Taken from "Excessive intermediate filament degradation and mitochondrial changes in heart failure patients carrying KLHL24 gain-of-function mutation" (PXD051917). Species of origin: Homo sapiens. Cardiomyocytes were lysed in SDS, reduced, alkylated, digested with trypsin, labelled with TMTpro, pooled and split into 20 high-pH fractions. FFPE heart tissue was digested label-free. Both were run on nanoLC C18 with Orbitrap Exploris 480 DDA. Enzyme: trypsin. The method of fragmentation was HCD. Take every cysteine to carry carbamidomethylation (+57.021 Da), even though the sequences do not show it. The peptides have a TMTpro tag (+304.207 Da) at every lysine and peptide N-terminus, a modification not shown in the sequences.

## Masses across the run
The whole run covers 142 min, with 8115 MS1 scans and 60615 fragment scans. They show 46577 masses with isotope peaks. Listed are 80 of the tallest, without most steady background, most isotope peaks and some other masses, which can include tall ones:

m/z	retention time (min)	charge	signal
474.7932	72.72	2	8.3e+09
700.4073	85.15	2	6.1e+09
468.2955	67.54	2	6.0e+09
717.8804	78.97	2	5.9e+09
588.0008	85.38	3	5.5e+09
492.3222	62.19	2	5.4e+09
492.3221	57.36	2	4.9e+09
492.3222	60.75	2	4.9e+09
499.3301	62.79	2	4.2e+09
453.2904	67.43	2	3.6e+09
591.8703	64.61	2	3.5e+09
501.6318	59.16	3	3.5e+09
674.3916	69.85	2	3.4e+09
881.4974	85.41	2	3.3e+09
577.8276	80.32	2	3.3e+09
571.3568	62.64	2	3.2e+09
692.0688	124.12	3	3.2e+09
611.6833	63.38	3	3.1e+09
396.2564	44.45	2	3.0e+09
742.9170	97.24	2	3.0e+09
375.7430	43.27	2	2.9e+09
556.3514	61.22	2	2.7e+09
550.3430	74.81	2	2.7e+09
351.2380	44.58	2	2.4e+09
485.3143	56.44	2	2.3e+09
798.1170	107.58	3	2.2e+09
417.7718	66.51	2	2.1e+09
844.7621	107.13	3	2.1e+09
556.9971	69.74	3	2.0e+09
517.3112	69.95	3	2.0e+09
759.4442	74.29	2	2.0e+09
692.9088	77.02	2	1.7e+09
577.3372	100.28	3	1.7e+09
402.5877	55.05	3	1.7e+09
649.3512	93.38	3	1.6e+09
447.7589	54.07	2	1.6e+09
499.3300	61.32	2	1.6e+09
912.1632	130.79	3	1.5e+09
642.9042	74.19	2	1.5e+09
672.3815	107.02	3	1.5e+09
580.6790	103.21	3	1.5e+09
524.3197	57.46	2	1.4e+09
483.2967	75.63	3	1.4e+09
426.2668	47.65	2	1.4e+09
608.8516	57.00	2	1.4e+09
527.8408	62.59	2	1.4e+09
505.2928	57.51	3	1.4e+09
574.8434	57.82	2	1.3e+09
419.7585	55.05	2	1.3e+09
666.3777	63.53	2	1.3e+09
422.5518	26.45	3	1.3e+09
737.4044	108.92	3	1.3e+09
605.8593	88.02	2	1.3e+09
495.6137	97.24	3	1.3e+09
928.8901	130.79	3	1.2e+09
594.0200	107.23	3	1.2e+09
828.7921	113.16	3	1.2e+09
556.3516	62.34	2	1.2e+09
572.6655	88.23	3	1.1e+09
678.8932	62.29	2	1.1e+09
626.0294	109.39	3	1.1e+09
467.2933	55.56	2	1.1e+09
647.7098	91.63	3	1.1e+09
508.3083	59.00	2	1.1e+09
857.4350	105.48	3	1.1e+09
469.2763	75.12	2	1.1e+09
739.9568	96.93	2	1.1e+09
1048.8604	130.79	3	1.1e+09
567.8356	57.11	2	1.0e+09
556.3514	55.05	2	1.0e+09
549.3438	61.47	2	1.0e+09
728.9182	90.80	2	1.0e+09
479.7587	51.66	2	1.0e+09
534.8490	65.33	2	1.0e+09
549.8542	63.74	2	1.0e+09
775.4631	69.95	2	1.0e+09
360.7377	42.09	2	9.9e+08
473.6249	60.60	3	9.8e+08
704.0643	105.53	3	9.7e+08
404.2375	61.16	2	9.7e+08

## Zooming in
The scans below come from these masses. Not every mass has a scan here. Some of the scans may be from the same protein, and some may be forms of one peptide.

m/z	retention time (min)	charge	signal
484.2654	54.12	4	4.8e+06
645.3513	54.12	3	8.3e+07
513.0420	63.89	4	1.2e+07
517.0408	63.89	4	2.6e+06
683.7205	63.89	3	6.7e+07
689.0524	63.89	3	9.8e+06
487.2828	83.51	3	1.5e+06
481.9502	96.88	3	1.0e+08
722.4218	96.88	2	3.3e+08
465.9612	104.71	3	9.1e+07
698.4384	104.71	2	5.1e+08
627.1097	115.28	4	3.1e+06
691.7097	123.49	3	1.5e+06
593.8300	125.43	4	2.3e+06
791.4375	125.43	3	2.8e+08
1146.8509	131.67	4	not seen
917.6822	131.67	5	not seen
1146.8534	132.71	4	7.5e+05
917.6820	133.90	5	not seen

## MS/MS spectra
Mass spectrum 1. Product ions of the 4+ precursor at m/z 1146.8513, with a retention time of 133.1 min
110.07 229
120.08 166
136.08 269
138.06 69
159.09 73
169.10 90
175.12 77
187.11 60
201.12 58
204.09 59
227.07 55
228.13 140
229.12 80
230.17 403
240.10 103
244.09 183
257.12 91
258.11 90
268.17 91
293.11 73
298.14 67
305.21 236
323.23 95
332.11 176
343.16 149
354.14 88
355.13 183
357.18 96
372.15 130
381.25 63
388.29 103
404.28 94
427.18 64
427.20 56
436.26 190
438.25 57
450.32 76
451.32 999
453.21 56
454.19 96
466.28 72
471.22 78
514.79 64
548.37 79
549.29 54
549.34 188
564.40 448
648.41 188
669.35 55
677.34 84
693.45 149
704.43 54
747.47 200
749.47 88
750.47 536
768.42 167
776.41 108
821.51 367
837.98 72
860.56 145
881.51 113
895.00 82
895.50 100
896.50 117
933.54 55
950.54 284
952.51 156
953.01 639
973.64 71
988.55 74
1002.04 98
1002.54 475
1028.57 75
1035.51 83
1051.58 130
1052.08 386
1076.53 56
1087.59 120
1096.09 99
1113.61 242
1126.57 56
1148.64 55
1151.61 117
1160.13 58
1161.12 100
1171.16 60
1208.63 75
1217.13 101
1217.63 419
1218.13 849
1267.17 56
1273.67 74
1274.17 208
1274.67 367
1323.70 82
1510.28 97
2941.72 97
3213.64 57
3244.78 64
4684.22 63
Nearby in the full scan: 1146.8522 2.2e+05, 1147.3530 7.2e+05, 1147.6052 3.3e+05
Call: MLVVLLQGTREEDDVVSEDLVQQDVQDLYEAGELK (99%)
Fragment ions: 136.08 = imm. Y; 240.10 = int EAG-H2O; 258.11 = int EAG; 305.21 = intact tag; 332.11 = int SED; 343.16 = int QDV; 357.18 = int QDL; 372.15 = int QQD; 436.26 = b1; 451.32 = y1; 471.22 = int VQQD; 549.34 = b2; 564.40 = y2; 648.41 = b3; 693.45 = y3; 747.47 = b4; 750.47 = y4; 776.41 = y11-NH3++; 821.51 = y5; 860.56 = b5; 895.00 = b13++; 895.50 = b13++ 13C; 950.54 = y6; 952.51 = b14++; 973.64 = b6; 1002.04 = b15++; 1051.58 = b16++; 1113.61 = y7; 1208.63 = b19-NH3++; 1217.13 = b19++; 1273.67 = b20++; 1274.17 = b20++ 13C; 1274.67 = b20++ 13C2; 1323.70 = y9-H2O

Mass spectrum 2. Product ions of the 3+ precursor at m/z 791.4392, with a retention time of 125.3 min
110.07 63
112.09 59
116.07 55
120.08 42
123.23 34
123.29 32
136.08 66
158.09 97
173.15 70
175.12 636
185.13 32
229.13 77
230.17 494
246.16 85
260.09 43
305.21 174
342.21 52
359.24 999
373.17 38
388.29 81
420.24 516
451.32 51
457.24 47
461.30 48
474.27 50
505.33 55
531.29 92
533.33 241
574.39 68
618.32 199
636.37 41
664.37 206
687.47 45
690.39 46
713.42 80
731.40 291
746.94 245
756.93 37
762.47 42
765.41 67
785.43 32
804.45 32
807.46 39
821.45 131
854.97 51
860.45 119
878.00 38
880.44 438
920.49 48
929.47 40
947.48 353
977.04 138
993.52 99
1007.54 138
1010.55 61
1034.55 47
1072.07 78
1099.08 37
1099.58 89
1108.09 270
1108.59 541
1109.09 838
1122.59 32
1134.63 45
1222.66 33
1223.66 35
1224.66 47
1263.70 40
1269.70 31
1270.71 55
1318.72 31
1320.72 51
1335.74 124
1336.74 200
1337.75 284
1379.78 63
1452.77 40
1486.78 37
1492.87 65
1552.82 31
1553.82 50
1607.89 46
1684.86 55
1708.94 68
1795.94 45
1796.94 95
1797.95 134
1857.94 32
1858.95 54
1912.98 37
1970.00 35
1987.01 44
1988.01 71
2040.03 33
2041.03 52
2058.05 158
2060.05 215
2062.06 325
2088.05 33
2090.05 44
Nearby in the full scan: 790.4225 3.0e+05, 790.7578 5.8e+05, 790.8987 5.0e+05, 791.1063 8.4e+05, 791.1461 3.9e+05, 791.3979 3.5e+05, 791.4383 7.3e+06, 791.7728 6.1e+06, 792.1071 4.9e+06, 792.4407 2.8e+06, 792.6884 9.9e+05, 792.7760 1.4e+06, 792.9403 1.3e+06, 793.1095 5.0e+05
Call: DLMTDLKSEISGDLAR (99%)
Fragment ions: 112.09 = imm. R-NH3; 158.09 = y1-NH3; 175.12 = y1; 185.13 = int LA; 229.13 = y2-NH3; 246.16 = y2; 260.09 = int SGD; 305.21 = intact tag; 342.21 = y3-NH3; 359.24 = y3; 373.17 = int ISGD; 420.24 = b1; 457.24 = y4-NH3; 474.27 = y4; 505.33 = a2; 531.29 = y5; 533.33 = b2; 618.32 = y6; 636.37 = a3; 664.37 = b3; 690.39 = y10++; 713.42 = b7++; 731.40 = y7; 746.94 = y11++; 756.93 = b8++; 762.47 = int TDLK; 765.41 = b4; 785.43 = parent-H2O+++; 804.45 = y12++; 821.45 = b9++; 854.97 = y13++; 860.45 = y8; 878.00 = b10++; 880.44 = b5; 920.49 = y14++; 929.47 = y9-H2O; 947.48 = y9; 977.04 = y15++; 993.52 = b6; 1007.54 = b13++; 1379.78 = y10; 1492.87 = y11; 1607.89 = y12; 1708.94 = y13

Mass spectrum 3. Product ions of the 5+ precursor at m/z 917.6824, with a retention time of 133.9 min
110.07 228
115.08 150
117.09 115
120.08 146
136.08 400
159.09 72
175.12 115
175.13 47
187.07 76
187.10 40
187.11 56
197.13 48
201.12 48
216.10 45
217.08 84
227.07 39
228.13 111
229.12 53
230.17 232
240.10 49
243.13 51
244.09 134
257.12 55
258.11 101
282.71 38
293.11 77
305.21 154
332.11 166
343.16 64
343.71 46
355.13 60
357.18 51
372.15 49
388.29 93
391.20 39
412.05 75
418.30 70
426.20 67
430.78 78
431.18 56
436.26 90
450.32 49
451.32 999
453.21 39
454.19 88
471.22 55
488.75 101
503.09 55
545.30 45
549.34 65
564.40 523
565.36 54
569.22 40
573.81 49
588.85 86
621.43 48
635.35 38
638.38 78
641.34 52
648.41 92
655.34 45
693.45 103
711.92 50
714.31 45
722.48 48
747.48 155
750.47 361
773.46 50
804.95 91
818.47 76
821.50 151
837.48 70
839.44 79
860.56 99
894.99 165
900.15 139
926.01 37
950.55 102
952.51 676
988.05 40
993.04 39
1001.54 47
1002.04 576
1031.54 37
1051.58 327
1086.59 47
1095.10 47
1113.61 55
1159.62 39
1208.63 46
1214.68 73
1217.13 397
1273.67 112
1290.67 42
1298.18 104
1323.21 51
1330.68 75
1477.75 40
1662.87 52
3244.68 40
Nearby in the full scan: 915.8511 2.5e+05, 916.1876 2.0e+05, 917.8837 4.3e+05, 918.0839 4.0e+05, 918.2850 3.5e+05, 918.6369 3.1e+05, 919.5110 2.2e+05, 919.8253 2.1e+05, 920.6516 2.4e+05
Same neutral mass as scan 1, in a different charge state. The peaks in common include that scan's b20++, y1, y2, y3, y4, y5, y6 and y7.
Call: MLVVLLQGTREEDDVVSEDLVQQDVQDLYEAGELK (99%)
Fragment ions: 136.08 = imm. Y; 187.07 = int GE; 187.11 = int VS; 201.12 = int DL-CO; 216.10 = int QD-CO; 217.08 = int SE; 228.13 = int VQ; 229.12 = int DL; 240.10 = int EAG-H2O; 243.13 = int EL; 244.09 = int QD; 257.12 = int QQ; 258.11 = int EAG; 282.71 = y2++; 293.11 = int YE; 305.21 = intact tag; 332.11 = int SED; 343.16 = int QDV; 357.18 = int QDL; 372.15 = int QQD; 431.18 = int VSED; 436.26 = b1; 451.32 = y1; 471.22 = int VQQD; 549.34 = b2; 564.40 = y2; 648.41 = b3; 693.45 = y3; 747.48 = b4; 750.47 = y4; 821.50 = y5; 837.48 = b12++; 860.56 = b5; 894.99 = b13++; 950.55 = y6; 952.51 = b14++; 993.04 = b15-H2O++; 1002.04 = b15++; 1051.58 = b16++; 1086.59 = b17-NH3++; 1095.10 = b17++; 1113.61 = y7; 1159.62 = b18++; 1208.63 = b19-NH3++; 1217.13 = b19++; 1273.67 = b20++; 1323.21 = b21++

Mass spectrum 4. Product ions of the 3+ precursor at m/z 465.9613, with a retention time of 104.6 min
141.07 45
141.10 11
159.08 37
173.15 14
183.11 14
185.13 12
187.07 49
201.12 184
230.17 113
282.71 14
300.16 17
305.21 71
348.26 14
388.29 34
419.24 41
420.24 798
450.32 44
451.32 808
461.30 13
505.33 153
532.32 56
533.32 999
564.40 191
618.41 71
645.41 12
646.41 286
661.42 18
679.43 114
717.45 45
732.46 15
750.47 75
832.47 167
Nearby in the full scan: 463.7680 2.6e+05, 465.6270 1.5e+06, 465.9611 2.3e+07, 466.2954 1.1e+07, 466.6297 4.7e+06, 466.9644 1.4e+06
Call: DLIADLK (99%)
Fragment ions: 159.08 = int AD-CO; 185.13 = int IA; 187.07 = int AD; 282.71 = y2++; 300.16 = int IAD; 305.21 = intact tag; 420.24 = b1; 451.32 = y1; 505.33 = a2; 533.32 = b2; 564.40 = y2; 618.41 = a3; 646.41 = b3; 661.42 = y3-H2O; 679.43 = y3; 717.45 = b4; 732.46 = y4-H2O; 750.47 = y4; 832.47 = b5

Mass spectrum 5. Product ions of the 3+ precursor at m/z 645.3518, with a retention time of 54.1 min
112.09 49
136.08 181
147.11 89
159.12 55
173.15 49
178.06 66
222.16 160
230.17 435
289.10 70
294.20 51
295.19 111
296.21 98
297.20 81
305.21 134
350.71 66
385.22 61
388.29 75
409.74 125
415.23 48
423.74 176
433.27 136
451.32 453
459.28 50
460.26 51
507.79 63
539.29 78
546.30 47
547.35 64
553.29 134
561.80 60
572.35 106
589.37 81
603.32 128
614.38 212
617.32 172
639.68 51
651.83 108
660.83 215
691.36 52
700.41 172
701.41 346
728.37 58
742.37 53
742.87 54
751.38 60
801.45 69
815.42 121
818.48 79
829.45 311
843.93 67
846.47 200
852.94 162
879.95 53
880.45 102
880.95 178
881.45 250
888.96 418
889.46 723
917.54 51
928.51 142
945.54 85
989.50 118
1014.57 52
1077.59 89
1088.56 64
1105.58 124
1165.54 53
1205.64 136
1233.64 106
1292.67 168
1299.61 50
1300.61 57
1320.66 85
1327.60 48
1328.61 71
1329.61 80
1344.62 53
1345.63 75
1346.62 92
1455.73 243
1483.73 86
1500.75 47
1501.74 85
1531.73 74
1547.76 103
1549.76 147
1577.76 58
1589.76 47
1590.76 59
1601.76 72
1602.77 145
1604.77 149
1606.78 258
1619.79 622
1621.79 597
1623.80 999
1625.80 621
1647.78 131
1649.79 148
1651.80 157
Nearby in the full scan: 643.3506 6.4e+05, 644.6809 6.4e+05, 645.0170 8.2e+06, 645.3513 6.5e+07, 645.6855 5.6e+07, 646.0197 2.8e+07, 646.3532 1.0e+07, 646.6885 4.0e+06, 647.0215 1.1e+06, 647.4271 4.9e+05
Call: QRQEVCQSYK (99%)
Fragment ions: 112.09 = imm. R-NH3; 136.08 = imm. Y; 295.19 = b2++; 305.21 = intact tag; 350.71 = b3-NH3++; 415.23 = b4-NH3++; 423.74 = b4++; 433.27 = b1; 451.32 = y1; 553.29 = b6++; 572.35 = b2-NH3; 589.37 = b2; 614.38 = y2; 617.32 = b7++; 639.68 = parent-NH3+++; 651.83 = b8-H2O++; 660.83 = b8++; 700.41 = b3-NH3; 701.41 = y3; 742.37 = b9++; 742.87 = b9++ 13C; 818.48 = a4; 829.45 = b4-NH3; 846.47 = b4; 917.54 = a5; 928.51 = b5-NH3; 945.54 = b5; 989.50 = y5; 1088.56 = y6; 1105.58 = b6; 1205.64 = a7; 1233.64 = b7; 1292.67 = a8; 1320.66 = b8; 1455.73 = a9; 1483.73 = b9

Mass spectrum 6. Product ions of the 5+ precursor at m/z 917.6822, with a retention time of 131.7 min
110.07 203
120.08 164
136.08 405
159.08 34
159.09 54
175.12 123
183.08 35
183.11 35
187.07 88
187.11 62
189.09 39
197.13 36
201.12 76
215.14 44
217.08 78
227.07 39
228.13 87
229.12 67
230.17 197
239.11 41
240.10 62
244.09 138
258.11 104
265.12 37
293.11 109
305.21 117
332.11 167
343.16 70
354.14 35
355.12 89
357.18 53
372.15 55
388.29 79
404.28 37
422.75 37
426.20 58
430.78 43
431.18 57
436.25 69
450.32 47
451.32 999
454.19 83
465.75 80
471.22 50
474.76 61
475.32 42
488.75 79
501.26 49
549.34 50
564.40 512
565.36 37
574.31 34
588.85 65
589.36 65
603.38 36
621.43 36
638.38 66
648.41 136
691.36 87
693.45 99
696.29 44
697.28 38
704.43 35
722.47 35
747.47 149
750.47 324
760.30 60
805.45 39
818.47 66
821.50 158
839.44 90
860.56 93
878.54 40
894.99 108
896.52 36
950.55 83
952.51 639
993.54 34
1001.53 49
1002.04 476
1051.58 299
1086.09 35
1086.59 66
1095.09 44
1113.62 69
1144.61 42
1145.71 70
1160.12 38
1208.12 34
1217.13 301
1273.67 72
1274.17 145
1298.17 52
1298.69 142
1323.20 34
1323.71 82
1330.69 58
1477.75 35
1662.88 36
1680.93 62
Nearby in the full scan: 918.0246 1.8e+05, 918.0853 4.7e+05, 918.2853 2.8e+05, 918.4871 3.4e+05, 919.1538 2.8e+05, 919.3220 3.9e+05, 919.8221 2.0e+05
The same precursor as scan 3, but 2 min earlier. Shared peaks include scan 3's b21++, y1, y2, y3, y4, y5, y6 and y7.
Call: MLVVLLQGTREEDDVVSEDLVQQDVQDLYEAGELK (99%)
Fragment ions: 136.08 = imm. Y; 159.08 = int GT; 187.07 = int GE; 187.11 = int VS; 189.09 = int SE-CO; 201.12 = int DL-CO; 217.08 = int SE; 228.13 = int VQ; 229.12 = int DL; 240.10 = int EAG-H2O; 244.09 = int QD; 258.11 = int EAG; 265.12 = int YE-CO; 293.11 = int YE; 305.21 = intact tag; 332.11 = int SED; 343.16 = int QDV; 357.18 = int QDL; 372.15 = int QQD; 431.18 = int VSED; 436.25 = b1; 451.32 = y1; 471.22 = int VQQD; 549.34 = b2; 564.40 = y2; 648.41 = b3; 693.45 = y3; 747.47 = b4; 750.47 = y4; 821.50 = y5; 860.56 = b5; 894.99 = b13++; 950.55 = y6; 952.51 = b14++; 993.54 = b15-NH3++; 1002.04 = b15++; 1051.58 = b16++; 1086.09 = b17-H2O++; 1086.59 = b17-H2O++ 13C; 1095.09 = b17++; 1113.62 = y7; 1208.12 = b19-H2O++; 1217.13 = b19++; 1273.67 = b20++; 1274.17 = b20++ 13C; 1323.20 = b21++; 1323.71 = y9-H2O

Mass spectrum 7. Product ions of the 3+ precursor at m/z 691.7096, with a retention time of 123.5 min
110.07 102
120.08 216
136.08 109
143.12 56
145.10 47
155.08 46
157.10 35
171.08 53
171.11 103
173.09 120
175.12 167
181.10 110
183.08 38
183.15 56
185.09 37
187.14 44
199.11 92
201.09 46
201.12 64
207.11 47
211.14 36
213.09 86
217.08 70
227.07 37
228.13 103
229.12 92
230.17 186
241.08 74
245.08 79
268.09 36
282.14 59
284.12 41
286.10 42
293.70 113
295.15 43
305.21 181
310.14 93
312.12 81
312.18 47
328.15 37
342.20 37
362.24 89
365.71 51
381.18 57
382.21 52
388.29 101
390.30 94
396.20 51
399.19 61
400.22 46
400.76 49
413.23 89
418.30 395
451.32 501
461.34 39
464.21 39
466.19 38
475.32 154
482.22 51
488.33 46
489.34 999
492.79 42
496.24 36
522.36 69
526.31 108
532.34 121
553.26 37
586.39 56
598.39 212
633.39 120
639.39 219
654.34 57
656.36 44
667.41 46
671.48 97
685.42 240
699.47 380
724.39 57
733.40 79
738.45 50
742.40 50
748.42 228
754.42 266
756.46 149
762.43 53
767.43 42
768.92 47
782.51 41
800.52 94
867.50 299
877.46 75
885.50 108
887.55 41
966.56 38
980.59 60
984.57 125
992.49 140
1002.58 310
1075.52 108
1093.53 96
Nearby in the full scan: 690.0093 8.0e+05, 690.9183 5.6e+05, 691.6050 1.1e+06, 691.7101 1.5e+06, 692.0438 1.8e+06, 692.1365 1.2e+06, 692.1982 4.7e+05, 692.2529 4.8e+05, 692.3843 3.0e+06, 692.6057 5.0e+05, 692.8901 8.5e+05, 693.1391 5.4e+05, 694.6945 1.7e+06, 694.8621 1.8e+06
Call: GLGTDEDTIIDIITHR (99%)
Fragment ions: 110.07 = imm. H; 175.12 = y1; 295.15 = y2-NH3; 305.21 = intact tag; 312.18 = y2; 342.20 = int IID; 362.24 = b1; 396.20 = y3-NH3; 413.23 = y3; 475.32 = b2; 526.31 = y4; 532.34 = b3; 633.39 = b4; 639.39 = y5; 748.42 = b5; 754.42 = y6; 867.50 = y7; 877.46 = b6; 980.59 = y8; 992.49 = b7; 1075.52 = b8-H2O; 1093.53 = b8

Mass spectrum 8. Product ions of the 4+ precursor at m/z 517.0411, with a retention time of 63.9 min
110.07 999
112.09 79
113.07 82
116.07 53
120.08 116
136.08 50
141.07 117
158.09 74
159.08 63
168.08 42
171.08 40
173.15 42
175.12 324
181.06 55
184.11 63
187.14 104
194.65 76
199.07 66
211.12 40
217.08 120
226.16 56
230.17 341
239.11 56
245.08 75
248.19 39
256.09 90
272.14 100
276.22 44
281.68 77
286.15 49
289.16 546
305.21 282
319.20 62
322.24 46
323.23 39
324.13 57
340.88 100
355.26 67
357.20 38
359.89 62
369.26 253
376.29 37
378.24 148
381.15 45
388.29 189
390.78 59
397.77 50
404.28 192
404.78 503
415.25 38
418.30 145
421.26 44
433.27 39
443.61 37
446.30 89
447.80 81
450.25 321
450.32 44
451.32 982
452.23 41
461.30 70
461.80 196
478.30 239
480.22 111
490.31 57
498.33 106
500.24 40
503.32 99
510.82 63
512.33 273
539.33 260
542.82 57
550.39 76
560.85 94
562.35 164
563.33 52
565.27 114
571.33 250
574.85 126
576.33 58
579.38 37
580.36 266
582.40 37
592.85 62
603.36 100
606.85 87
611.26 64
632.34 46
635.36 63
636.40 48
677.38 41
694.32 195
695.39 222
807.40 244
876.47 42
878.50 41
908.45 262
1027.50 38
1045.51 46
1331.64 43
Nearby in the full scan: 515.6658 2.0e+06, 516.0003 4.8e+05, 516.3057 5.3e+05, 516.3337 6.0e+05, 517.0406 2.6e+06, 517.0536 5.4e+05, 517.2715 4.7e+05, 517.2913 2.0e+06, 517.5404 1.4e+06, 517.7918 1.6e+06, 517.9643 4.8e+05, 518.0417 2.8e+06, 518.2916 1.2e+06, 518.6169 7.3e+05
Call: KAM[+15.9949]EGAGTDEK (99%)
Fragment ions: 226.16 = y1++; 281.68 = y2-H2O++; 305.21 = intact tag; 369.26 = b1++; 404.78 = b2++; 451.32 = y1; 478.30 = b3++; 542.82 = b4++; 562.35 = y2-H2O; 571.33 = b5++; 580.36 = y2; 606.85 = b6++; 635.36 = b7++; 677.38 = y3-H2O; 695.39 = y3
Looks chimeric with: KGQTHTLEDFQR (4+), giving 175.12 = y1; 450.25 = y3; 565.27 = y4; 694.32 = y5; 807.40 = y6; 908.45 = y7; 1045.51 = y8; 1331.64 = y11

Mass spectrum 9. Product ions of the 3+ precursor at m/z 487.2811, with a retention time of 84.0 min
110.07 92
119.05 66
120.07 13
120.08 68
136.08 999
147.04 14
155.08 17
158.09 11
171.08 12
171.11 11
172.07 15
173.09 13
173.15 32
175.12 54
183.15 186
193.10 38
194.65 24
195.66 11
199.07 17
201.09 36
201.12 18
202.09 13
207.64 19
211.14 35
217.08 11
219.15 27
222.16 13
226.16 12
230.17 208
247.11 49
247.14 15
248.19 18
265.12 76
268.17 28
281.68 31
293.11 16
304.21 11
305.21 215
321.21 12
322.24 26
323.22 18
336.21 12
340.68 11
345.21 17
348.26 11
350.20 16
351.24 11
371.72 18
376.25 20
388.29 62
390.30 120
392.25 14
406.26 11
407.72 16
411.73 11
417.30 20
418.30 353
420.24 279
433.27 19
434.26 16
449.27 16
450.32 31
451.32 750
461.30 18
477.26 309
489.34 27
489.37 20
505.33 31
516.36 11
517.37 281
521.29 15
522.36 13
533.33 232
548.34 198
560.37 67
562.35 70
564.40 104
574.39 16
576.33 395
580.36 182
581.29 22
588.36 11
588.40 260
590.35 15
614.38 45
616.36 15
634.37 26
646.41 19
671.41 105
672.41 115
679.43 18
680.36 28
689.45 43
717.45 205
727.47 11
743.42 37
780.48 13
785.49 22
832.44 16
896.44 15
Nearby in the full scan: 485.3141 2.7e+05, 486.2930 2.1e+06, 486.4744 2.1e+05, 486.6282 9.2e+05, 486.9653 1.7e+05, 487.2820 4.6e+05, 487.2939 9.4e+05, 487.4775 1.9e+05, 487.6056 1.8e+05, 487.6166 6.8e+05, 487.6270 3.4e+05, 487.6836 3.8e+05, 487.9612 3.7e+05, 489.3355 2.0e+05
Call: DLM[+15.9949]TDLK (98%)
Fragment ions: 226.16 = y1++; 305.21 = intact tag; 392.25 = a1; 420.24 = b1; 451.32 = y1; 505.33 = a2; 533.33 = b2; 564.40 = y2; 616.36 = b3-CH4SO; 679.43 = y3; 680.36 = b3; 780.48 = y4; 832.44 = b5-CH4SO; 896.44 = b5

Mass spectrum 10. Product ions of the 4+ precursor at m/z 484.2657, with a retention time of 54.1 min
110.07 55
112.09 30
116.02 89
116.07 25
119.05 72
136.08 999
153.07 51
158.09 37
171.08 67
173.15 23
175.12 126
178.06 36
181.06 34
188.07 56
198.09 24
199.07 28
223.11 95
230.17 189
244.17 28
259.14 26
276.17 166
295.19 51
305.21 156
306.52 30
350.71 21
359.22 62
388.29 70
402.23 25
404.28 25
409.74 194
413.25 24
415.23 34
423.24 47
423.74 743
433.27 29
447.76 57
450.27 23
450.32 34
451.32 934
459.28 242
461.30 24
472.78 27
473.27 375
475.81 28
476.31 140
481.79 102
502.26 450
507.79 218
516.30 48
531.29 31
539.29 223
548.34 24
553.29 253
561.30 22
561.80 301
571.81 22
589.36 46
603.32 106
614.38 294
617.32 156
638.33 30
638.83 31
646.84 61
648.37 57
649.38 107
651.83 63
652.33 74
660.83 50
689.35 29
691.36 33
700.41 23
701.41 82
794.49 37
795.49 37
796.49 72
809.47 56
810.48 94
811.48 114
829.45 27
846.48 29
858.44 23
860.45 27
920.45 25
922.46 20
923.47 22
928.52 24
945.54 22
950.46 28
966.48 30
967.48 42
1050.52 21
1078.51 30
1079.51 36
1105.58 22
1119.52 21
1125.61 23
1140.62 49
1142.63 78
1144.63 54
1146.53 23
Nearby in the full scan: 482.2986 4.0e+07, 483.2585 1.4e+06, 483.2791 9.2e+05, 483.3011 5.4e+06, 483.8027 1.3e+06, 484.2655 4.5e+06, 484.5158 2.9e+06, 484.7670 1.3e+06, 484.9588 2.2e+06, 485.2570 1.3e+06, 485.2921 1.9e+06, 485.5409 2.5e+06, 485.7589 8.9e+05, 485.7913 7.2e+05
Same neutral mass as scan 5, at another charge and at about the same time. Recurring here: scan 5's b5, b6, b6++, b7++, b8++, y1, y2 and y3.
Call: QRQEVCQSYK (99%)
Fragment ions: 112.09 = imm. R-NH3; 136.08 = imm. Y; 295.19 = b2++; 305.21 = intact tag; 350.71 = b3-NH3++; 359.22 = b3++; 415.23 = b4-NH3++; 423.74 = b4++; 433.27 = b1; 451.32 = y1; 473.27 = b5++; 553.29 = b6++; 614.38 = y2; 617.32 = b7++; 651.83 = b8-H2O++; 652.33 = b8-H2O++ 13C; 660.83 = b8++; 700.41 = b3-NH3; 701.41 = y3; 829.45 = b4-NH3; 846.48 = b4; 928.52 = b5-NH3; 945.54 = b5; 1105.58 = b6

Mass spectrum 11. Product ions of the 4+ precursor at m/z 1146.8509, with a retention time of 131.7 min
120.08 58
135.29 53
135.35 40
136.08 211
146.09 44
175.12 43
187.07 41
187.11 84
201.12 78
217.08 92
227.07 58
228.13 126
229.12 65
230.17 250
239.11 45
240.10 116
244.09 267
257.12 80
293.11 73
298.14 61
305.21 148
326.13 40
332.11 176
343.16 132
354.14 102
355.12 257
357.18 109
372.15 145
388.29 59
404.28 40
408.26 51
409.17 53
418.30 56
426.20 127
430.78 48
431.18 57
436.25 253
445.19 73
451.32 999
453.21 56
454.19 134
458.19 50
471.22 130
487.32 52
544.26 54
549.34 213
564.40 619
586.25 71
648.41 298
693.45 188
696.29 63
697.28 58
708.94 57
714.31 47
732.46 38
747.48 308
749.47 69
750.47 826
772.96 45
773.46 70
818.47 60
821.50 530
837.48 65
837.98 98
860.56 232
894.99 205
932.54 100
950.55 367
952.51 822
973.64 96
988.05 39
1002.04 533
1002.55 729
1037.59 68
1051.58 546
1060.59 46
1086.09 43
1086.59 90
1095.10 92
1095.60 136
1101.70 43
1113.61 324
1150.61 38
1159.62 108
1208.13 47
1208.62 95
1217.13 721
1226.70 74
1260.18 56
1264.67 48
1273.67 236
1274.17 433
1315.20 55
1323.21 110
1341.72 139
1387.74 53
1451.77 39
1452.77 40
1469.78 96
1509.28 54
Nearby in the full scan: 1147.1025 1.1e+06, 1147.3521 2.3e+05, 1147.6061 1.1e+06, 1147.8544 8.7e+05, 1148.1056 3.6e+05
Same neutral mass as scan 6, in a different charge state and at about the same time. Recurring here: that scan's b21++, y1, y2, y3, y4, y5, y6 and y7.
Call: MLVVLLQGTREEDDVVSEDLVQQDVQDLYEAGELK (99%)
Fragment ions: 136.08 = imm. Y; 187.07 = int GE; 187.11 = int VS; 201.12 = int DL-CO; 217.08 = int SE; 228.13 = int VQ; 229.12 = int DL; 244.09 = int QD; 257.12 = int QQ; 293.11 = int YE; 305.21 = intact tag; 332.11 = int SED; 343.16 = int QDV; 357.18 = int QDL; 372.15 = int QQD; 408.26 = a1; 431.18 = int VSED; 436.25 = b1; 445.19 = int SEDL; 451.32 = y1; 458.19 = int DVQD; 471.22 = int VQQD; 549.34 = b2; 564.40 = y2; 648.41 = b3; 693.45 = y3; 732.46 = y4-H2O; 747.48 = b4; 750.47 = y4; 772.96 = b11++; 773.46 = b11++ 13C; 821.50 = y5; 837.48 = b12++; 837.98 = b12++ 13C; 860.56 = b5; 894.99 = b13++; 932.54 = y6-H2O; 950.55 = y6; 952.51 = b14++; 973.64 = b6; 1002.04 = b15++; 1002.55 = b15++ 13C; 1051.58 = b16++; 1086.09 = b17-H2O++; 1086.59 = b17-NH3++; 1095.10 = b17++; 1095.60 = y7-H2O; 1101.70 = b7; 1113.61 = y7; 1150.61 = b18-H2O++; 1159.62 = b18++; 1208.13 = b19-H2O++; 1208.62 = b19-NH3++; 1217.13 = b19++; 1226.70 = y8; 1264.67 = b20-H2O++; 1273.67 = b20++; 1274.17 = b20++ 13C; 1323.21 = b21++; 1341.72 = y9; 1451.77 = y10-H2O; 1452.77 = y10-NH3; 1469.78 = y10

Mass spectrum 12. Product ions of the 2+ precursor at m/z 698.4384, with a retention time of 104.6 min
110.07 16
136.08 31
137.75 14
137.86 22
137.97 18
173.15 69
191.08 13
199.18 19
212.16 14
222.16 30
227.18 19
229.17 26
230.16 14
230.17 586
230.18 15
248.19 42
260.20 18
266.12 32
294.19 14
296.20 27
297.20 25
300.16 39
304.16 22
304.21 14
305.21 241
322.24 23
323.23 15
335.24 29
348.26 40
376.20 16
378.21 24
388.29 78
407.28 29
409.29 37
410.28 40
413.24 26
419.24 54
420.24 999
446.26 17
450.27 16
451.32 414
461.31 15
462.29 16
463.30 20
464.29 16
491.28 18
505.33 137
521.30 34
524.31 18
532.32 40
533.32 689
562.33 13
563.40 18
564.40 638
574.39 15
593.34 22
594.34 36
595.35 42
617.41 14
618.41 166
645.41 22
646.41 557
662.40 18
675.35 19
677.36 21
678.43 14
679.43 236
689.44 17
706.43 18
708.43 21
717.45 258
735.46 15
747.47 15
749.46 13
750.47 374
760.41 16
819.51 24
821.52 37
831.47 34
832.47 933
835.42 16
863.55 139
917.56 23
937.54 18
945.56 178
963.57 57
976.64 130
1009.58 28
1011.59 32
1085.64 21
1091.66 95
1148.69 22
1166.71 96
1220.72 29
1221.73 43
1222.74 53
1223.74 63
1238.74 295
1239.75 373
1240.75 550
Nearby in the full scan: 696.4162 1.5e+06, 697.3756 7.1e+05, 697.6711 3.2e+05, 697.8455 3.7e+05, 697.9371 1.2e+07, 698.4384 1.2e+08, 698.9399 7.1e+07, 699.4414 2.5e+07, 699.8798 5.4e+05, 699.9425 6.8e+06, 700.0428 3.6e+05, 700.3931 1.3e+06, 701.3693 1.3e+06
Same neutral mass as scan 4, in a different charge state and at about the same time. Shared peaks include scan 4's b2, b3, b4, b5, y1, y2, y3 and y4.
Call: DLIADLK (99%)
Fragment ions: 199.18 = int LI-CO; 227.18 = int LI; 300.16 = int IAD; 305.21 = intact tag; 413.24 = int LIAD; 420.24 = b1; 451.32 = y1; 505.33 = a2; 533.32 = b2; 564.40 = y2; 618.41 = a3; 646.41 = b3; 662.40 = y3-NH3; 679.43 = y3; 717.45 = b4; 750.47 = y4; 832.47 = b5; 863.55 = y5; 917.56 = a6; 945.56 = b6; 976.64 = y6

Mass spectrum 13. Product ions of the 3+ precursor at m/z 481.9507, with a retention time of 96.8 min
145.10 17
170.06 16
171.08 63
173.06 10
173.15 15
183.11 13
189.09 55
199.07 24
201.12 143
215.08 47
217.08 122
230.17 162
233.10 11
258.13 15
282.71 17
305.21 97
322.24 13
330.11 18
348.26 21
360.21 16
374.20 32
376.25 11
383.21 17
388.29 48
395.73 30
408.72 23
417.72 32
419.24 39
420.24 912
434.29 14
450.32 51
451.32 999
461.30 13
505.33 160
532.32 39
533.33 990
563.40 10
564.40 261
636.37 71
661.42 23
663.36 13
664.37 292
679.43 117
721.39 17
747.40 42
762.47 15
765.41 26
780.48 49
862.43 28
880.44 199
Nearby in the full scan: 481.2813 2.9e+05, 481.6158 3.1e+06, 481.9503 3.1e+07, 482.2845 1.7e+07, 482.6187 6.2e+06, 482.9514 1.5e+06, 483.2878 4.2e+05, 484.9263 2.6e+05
Against scan 9, the neutral mass is about 15.99 Da lighter. The peaks in common include scan 9's b1, b2, y1, y2, y3 and y4. Moved by the same mass: scan 9's b3 to 664.37, b5 to 880.44.
Call: DLMTDLK (99%)
Fragment ions: 189.09 = int TD-CO; 199.07 = int TD-H2O; 215.08 = int MT-H2O; 217.08 = int TD; 233.10 = int MT; 282.71 = y2++; 305.21 = intact tag; 420.24 = b1; 434.29 = y1-NH3; 451.32 = y1; 505.33 = a2; 533.33 = b2; 564.40 = y2; 636.37 = a3; 661.42 = y3-H2O; 664.37 = b3; 679.43 = y3; 747.40 = b4-H2O; 762.47 = y4-H2O; 765.41 = b4; 780.48 = y4; 862.43 = b5-H2O; 880.44 = b5

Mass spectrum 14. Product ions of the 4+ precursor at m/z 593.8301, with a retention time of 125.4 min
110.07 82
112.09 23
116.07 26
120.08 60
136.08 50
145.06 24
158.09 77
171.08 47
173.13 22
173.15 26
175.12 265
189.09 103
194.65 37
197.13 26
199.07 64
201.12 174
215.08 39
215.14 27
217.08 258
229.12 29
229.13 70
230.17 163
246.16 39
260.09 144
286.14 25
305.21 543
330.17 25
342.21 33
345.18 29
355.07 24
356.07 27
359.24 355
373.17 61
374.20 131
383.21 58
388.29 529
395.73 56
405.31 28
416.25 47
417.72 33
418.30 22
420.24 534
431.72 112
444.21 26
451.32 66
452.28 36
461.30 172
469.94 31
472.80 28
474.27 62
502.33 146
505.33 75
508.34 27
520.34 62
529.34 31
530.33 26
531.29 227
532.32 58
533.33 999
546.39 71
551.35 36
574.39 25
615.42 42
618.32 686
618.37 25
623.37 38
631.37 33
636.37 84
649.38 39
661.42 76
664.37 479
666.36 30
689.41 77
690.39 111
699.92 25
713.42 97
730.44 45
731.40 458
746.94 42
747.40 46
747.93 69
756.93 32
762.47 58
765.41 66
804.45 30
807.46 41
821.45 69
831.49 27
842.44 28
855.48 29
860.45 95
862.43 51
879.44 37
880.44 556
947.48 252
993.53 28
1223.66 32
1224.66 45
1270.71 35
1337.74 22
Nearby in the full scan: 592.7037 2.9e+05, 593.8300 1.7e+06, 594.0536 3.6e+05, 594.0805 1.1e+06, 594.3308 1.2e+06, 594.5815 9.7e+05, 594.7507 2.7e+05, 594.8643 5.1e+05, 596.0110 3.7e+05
Same neutral mass as scan 2, in a different charge state and at about the same time. Recurring here: that scan's y5, y6, y7, y8, y9, y10++, y11++ and y12++.
Call: DLMTDLKSEISGDLAR (99%)
Fragment ions: 112.09 = imm. R-NH3; 145.06 = int SG; 158.09 = y1-NH3; 173.13 = int IS-CO; 175.12 = y1; 189.09 = int TD-CO; 199.07 = int TD-H2O; 201.12 = int IS; 217.08 = int TD; 229.12 = int DL; 229.13 = y2-NH3; 246.16 = y2; 260.09 = int SGD; 286.14 = int GDL; 305.21 = intact tag; 330.17 = int TDL; 342.21 = y3-NH3; 359.24 = y3; 373.17 = int ISGD; 420.24 = b1; 474.27 = y4; 502.33 = int KS-H2O; 505.33 = a2; 520.34 = int KS; 531.29 = y5; 533.33 = b2; 546.39 = int LK; 618.32 = y6; 631.37 = int KSE-H2O; 636.37 = a3; 649.38 = int KSE; 661.42 = int DLK; 664.37 = b3; 690.39 = y10++; 713.42 = b7++; 731.40 = y7; 746.94 = y11++; 747.40 = b4-H2O; 747.93 = b8-H2O++; 756.93 = b8++; 762.47 = int TDLK; 765.41 = b4; 804.45 = y12++; 821.45 = b9++; 842.44 = y8-H2O; 860.45 = y8; 862.43 = b5-H2O; 880.44 = b5; 947.48 = y9; 993.53 = b6

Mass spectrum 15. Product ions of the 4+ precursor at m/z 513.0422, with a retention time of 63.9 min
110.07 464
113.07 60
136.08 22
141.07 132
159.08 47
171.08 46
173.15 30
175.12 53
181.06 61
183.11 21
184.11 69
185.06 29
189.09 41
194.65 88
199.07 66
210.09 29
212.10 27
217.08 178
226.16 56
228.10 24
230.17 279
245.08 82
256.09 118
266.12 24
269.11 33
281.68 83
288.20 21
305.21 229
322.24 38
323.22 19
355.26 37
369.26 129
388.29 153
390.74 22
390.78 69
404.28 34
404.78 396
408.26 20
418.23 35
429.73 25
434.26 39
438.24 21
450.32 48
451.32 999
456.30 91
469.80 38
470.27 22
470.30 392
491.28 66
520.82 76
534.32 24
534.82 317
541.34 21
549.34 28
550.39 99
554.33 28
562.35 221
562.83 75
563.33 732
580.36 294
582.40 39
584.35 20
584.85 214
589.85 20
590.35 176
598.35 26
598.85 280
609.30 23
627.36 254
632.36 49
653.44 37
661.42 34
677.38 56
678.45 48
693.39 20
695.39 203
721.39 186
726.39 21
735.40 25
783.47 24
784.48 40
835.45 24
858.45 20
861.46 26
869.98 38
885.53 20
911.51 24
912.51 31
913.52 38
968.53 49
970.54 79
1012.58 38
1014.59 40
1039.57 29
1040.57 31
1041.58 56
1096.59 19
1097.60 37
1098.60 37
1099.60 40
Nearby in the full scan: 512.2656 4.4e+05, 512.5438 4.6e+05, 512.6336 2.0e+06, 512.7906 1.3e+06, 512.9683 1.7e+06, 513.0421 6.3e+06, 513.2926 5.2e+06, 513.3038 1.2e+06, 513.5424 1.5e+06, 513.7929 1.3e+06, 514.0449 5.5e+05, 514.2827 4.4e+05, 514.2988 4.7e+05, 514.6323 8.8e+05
Against scan 8, this peptide measures about 16.00 Da lighter. The peaks in common include scan 8's b1++, b2++, y1, y1++, y2 and y3. Shifted by that mass, divided by the ion's charge: scan 8's b3++ to 470.30, b4++ to 534.82, b5++ to 563.33, b6++ to 598.85, b7++ to 627.36.
Call: KAMEGAGTDEK (99%)
Fragment ions: 141.07 = int GT-H2O; 159.08 = int GT; 189.09 = int TD-CO; 199.07 = int TD-H2O; 217.08 = int TD; 226.16 = y1++; 245.08 = int DE; 281.68 = y2-H2O++; 305.21 = intact tag; 369.26 = b1++; 404.78 = b2++; 418.23 = y5-H2O++; 451.32 = y1; 470.30 = b3++; 534.82 = b4++; 554.33 = b5-H2O++; 562.35 = y2-H2O; 563.33 = b5++; 580.36 = y2; 589.85 = b6-H2O++; 598.85 = b6++; 627.36 = b7++; 677.38 = y3-H2O; 695.39 = y3; 726.39 = b9-H2O++; 735.40 = b9++; 835.45 = y5-H2O

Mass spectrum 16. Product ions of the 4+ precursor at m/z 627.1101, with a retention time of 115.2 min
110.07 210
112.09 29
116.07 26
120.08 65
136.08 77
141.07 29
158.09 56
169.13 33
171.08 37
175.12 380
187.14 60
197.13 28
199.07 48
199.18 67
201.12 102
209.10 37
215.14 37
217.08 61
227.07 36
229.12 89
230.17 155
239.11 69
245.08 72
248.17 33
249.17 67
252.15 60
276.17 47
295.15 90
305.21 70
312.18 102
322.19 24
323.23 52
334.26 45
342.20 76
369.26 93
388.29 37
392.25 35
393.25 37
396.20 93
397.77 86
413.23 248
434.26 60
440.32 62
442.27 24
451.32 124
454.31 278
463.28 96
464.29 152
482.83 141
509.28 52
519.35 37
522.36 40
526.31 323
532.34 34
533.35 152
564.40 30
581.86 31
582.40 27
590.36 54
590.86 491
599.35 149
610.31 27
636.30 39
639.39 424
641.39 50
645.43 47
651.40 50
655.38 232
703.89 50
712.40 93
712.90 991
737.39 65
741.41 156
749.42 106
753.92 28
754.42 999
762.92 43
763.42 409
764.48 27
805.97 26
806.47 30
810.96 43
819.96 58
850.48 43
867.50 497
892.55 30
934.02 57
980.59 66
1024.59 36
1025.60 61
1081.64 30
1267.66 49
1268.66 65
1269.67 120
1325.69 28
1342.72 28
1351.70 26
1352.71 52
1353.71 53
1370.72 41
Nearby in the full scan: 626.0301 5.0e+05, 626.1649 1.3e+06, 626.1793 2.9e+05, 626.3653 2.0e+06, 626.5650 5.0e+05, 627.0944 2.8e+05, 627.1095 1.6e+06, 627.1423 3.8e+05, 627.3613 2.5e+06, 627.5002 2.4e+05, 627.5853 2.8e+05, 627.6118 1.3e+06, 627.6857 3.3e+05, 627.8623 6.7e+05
Relative to scan 7, this peptide measures about 432.30 Da heavier. The peaks in common include scan 7's y1, y2, y3, y4, y5, y6, y7 and y8.
Call: KGLGTDEDTIIDIITHR (99%)
Fragment ions: 110.07 = imm. H; 112.09 = imm. R-NH3; 158.09 = y1-NH3; 175.12 = y1; 187.14 = int TI-CO; 197.13 = int TI-H2O; 199.07 = int TD-H2O; 201.12 = int ID-CO; 215.14 = int TI; 217.08 = int TD; 227.07 = int DE-H2O; 229.12 = int ID; 239.11 = int TH; 245.08 = int DE; 252.15 = y6+++; 295.15 = y2-NH3; 305.21 = intact tag; 312.18 = y2; 342.20 = int IID; 369.26 = b1++; 396.20 = y3-NH3; 397.77 = b2++; 413.23 = y3; 434.26 = y7++; 454.31 = b3++; 482.83 = b4++; 509.28 = y4-NH3; 526.31 = y4; 533.35 = b5++; 581.86 = b6-H2O++; 590.86 = b6++; 639.39 = y5; 655.38 = b7++; 703.89 = b8-H2O++; 712.90 = b8++; 737.39 = y6-NH3; 754.42 = y6; 763.42 = b9++; 810.96 = b10-H2O++; 819.96 = b10++; 850.48 = y7-NH3; 867.50 = y7; 934.02 = b12++; 980.59 = y8; 1081.64 = y9

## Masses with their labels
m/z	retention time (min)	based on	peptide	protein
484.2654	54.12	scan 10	QRQEVCQSYK	ANXA6
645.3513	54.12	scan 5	QRQEVCQSYK	ANXA6
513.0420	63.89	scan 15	KAMEGAGTDEK	ANXA6
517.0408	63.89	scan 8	KAM[+15.9949]EGAGTDEK	ANXA6
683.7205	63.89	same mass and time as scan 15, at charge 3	KAMEGAGTDEK	ANXA6
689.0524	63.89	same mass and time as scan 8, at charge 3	KAM[+15.9949]EGAGTDEK	ANXA6
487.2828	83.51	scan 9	DLM[+15.9949]TDLK	ANXA6
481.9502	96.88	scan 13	DLMTDLK	ANXA6
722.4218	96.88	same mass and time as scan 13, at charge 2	DLMTDLK	ANXA6
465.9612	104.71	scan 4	DLIADLK	ANXA6
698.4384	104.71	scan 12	DLIADLK	ANXA6
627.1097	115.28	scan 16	KGLGTDEDTIIDIITHR	ANXA6
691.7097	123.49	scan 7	GLGTDEDTIIDIITHR	ANXA6
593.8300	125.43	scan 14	DLMTDLKSEISGDLAR	ANXA6
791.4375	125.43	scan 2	DLMTDLKSEISGDLAR	ANXA6
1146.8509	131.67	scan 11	MLVVLLQGTREEDDVVSEDLVQQDVQDLYEAGELK	ANXA6
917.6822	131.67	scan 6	MLVVLLQGTREEDDVVSEDLVQQDVQDLYEAGELK	ANXA6
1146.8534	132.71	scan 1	MLVVLLQGTREEDDVVSEDLVQQDVQDLYEAGELK	ANXA6
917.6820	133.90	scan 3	MLVVLLQGTREEDDVVSEDLVQQDVQDLYEAGELK	ANXA6

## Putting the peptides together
- Scans 1, 2, 3, 4, 5, 6, 7, 8, 9, 10, 11, 12, 13, 14, 15 and 16: 8 peptides of Annexin A6 (ANXA6, P08133). These scans cover residues 54-63, 69-75, 157-191, 377-393, 412-427 and 446-456 of its 673 residues.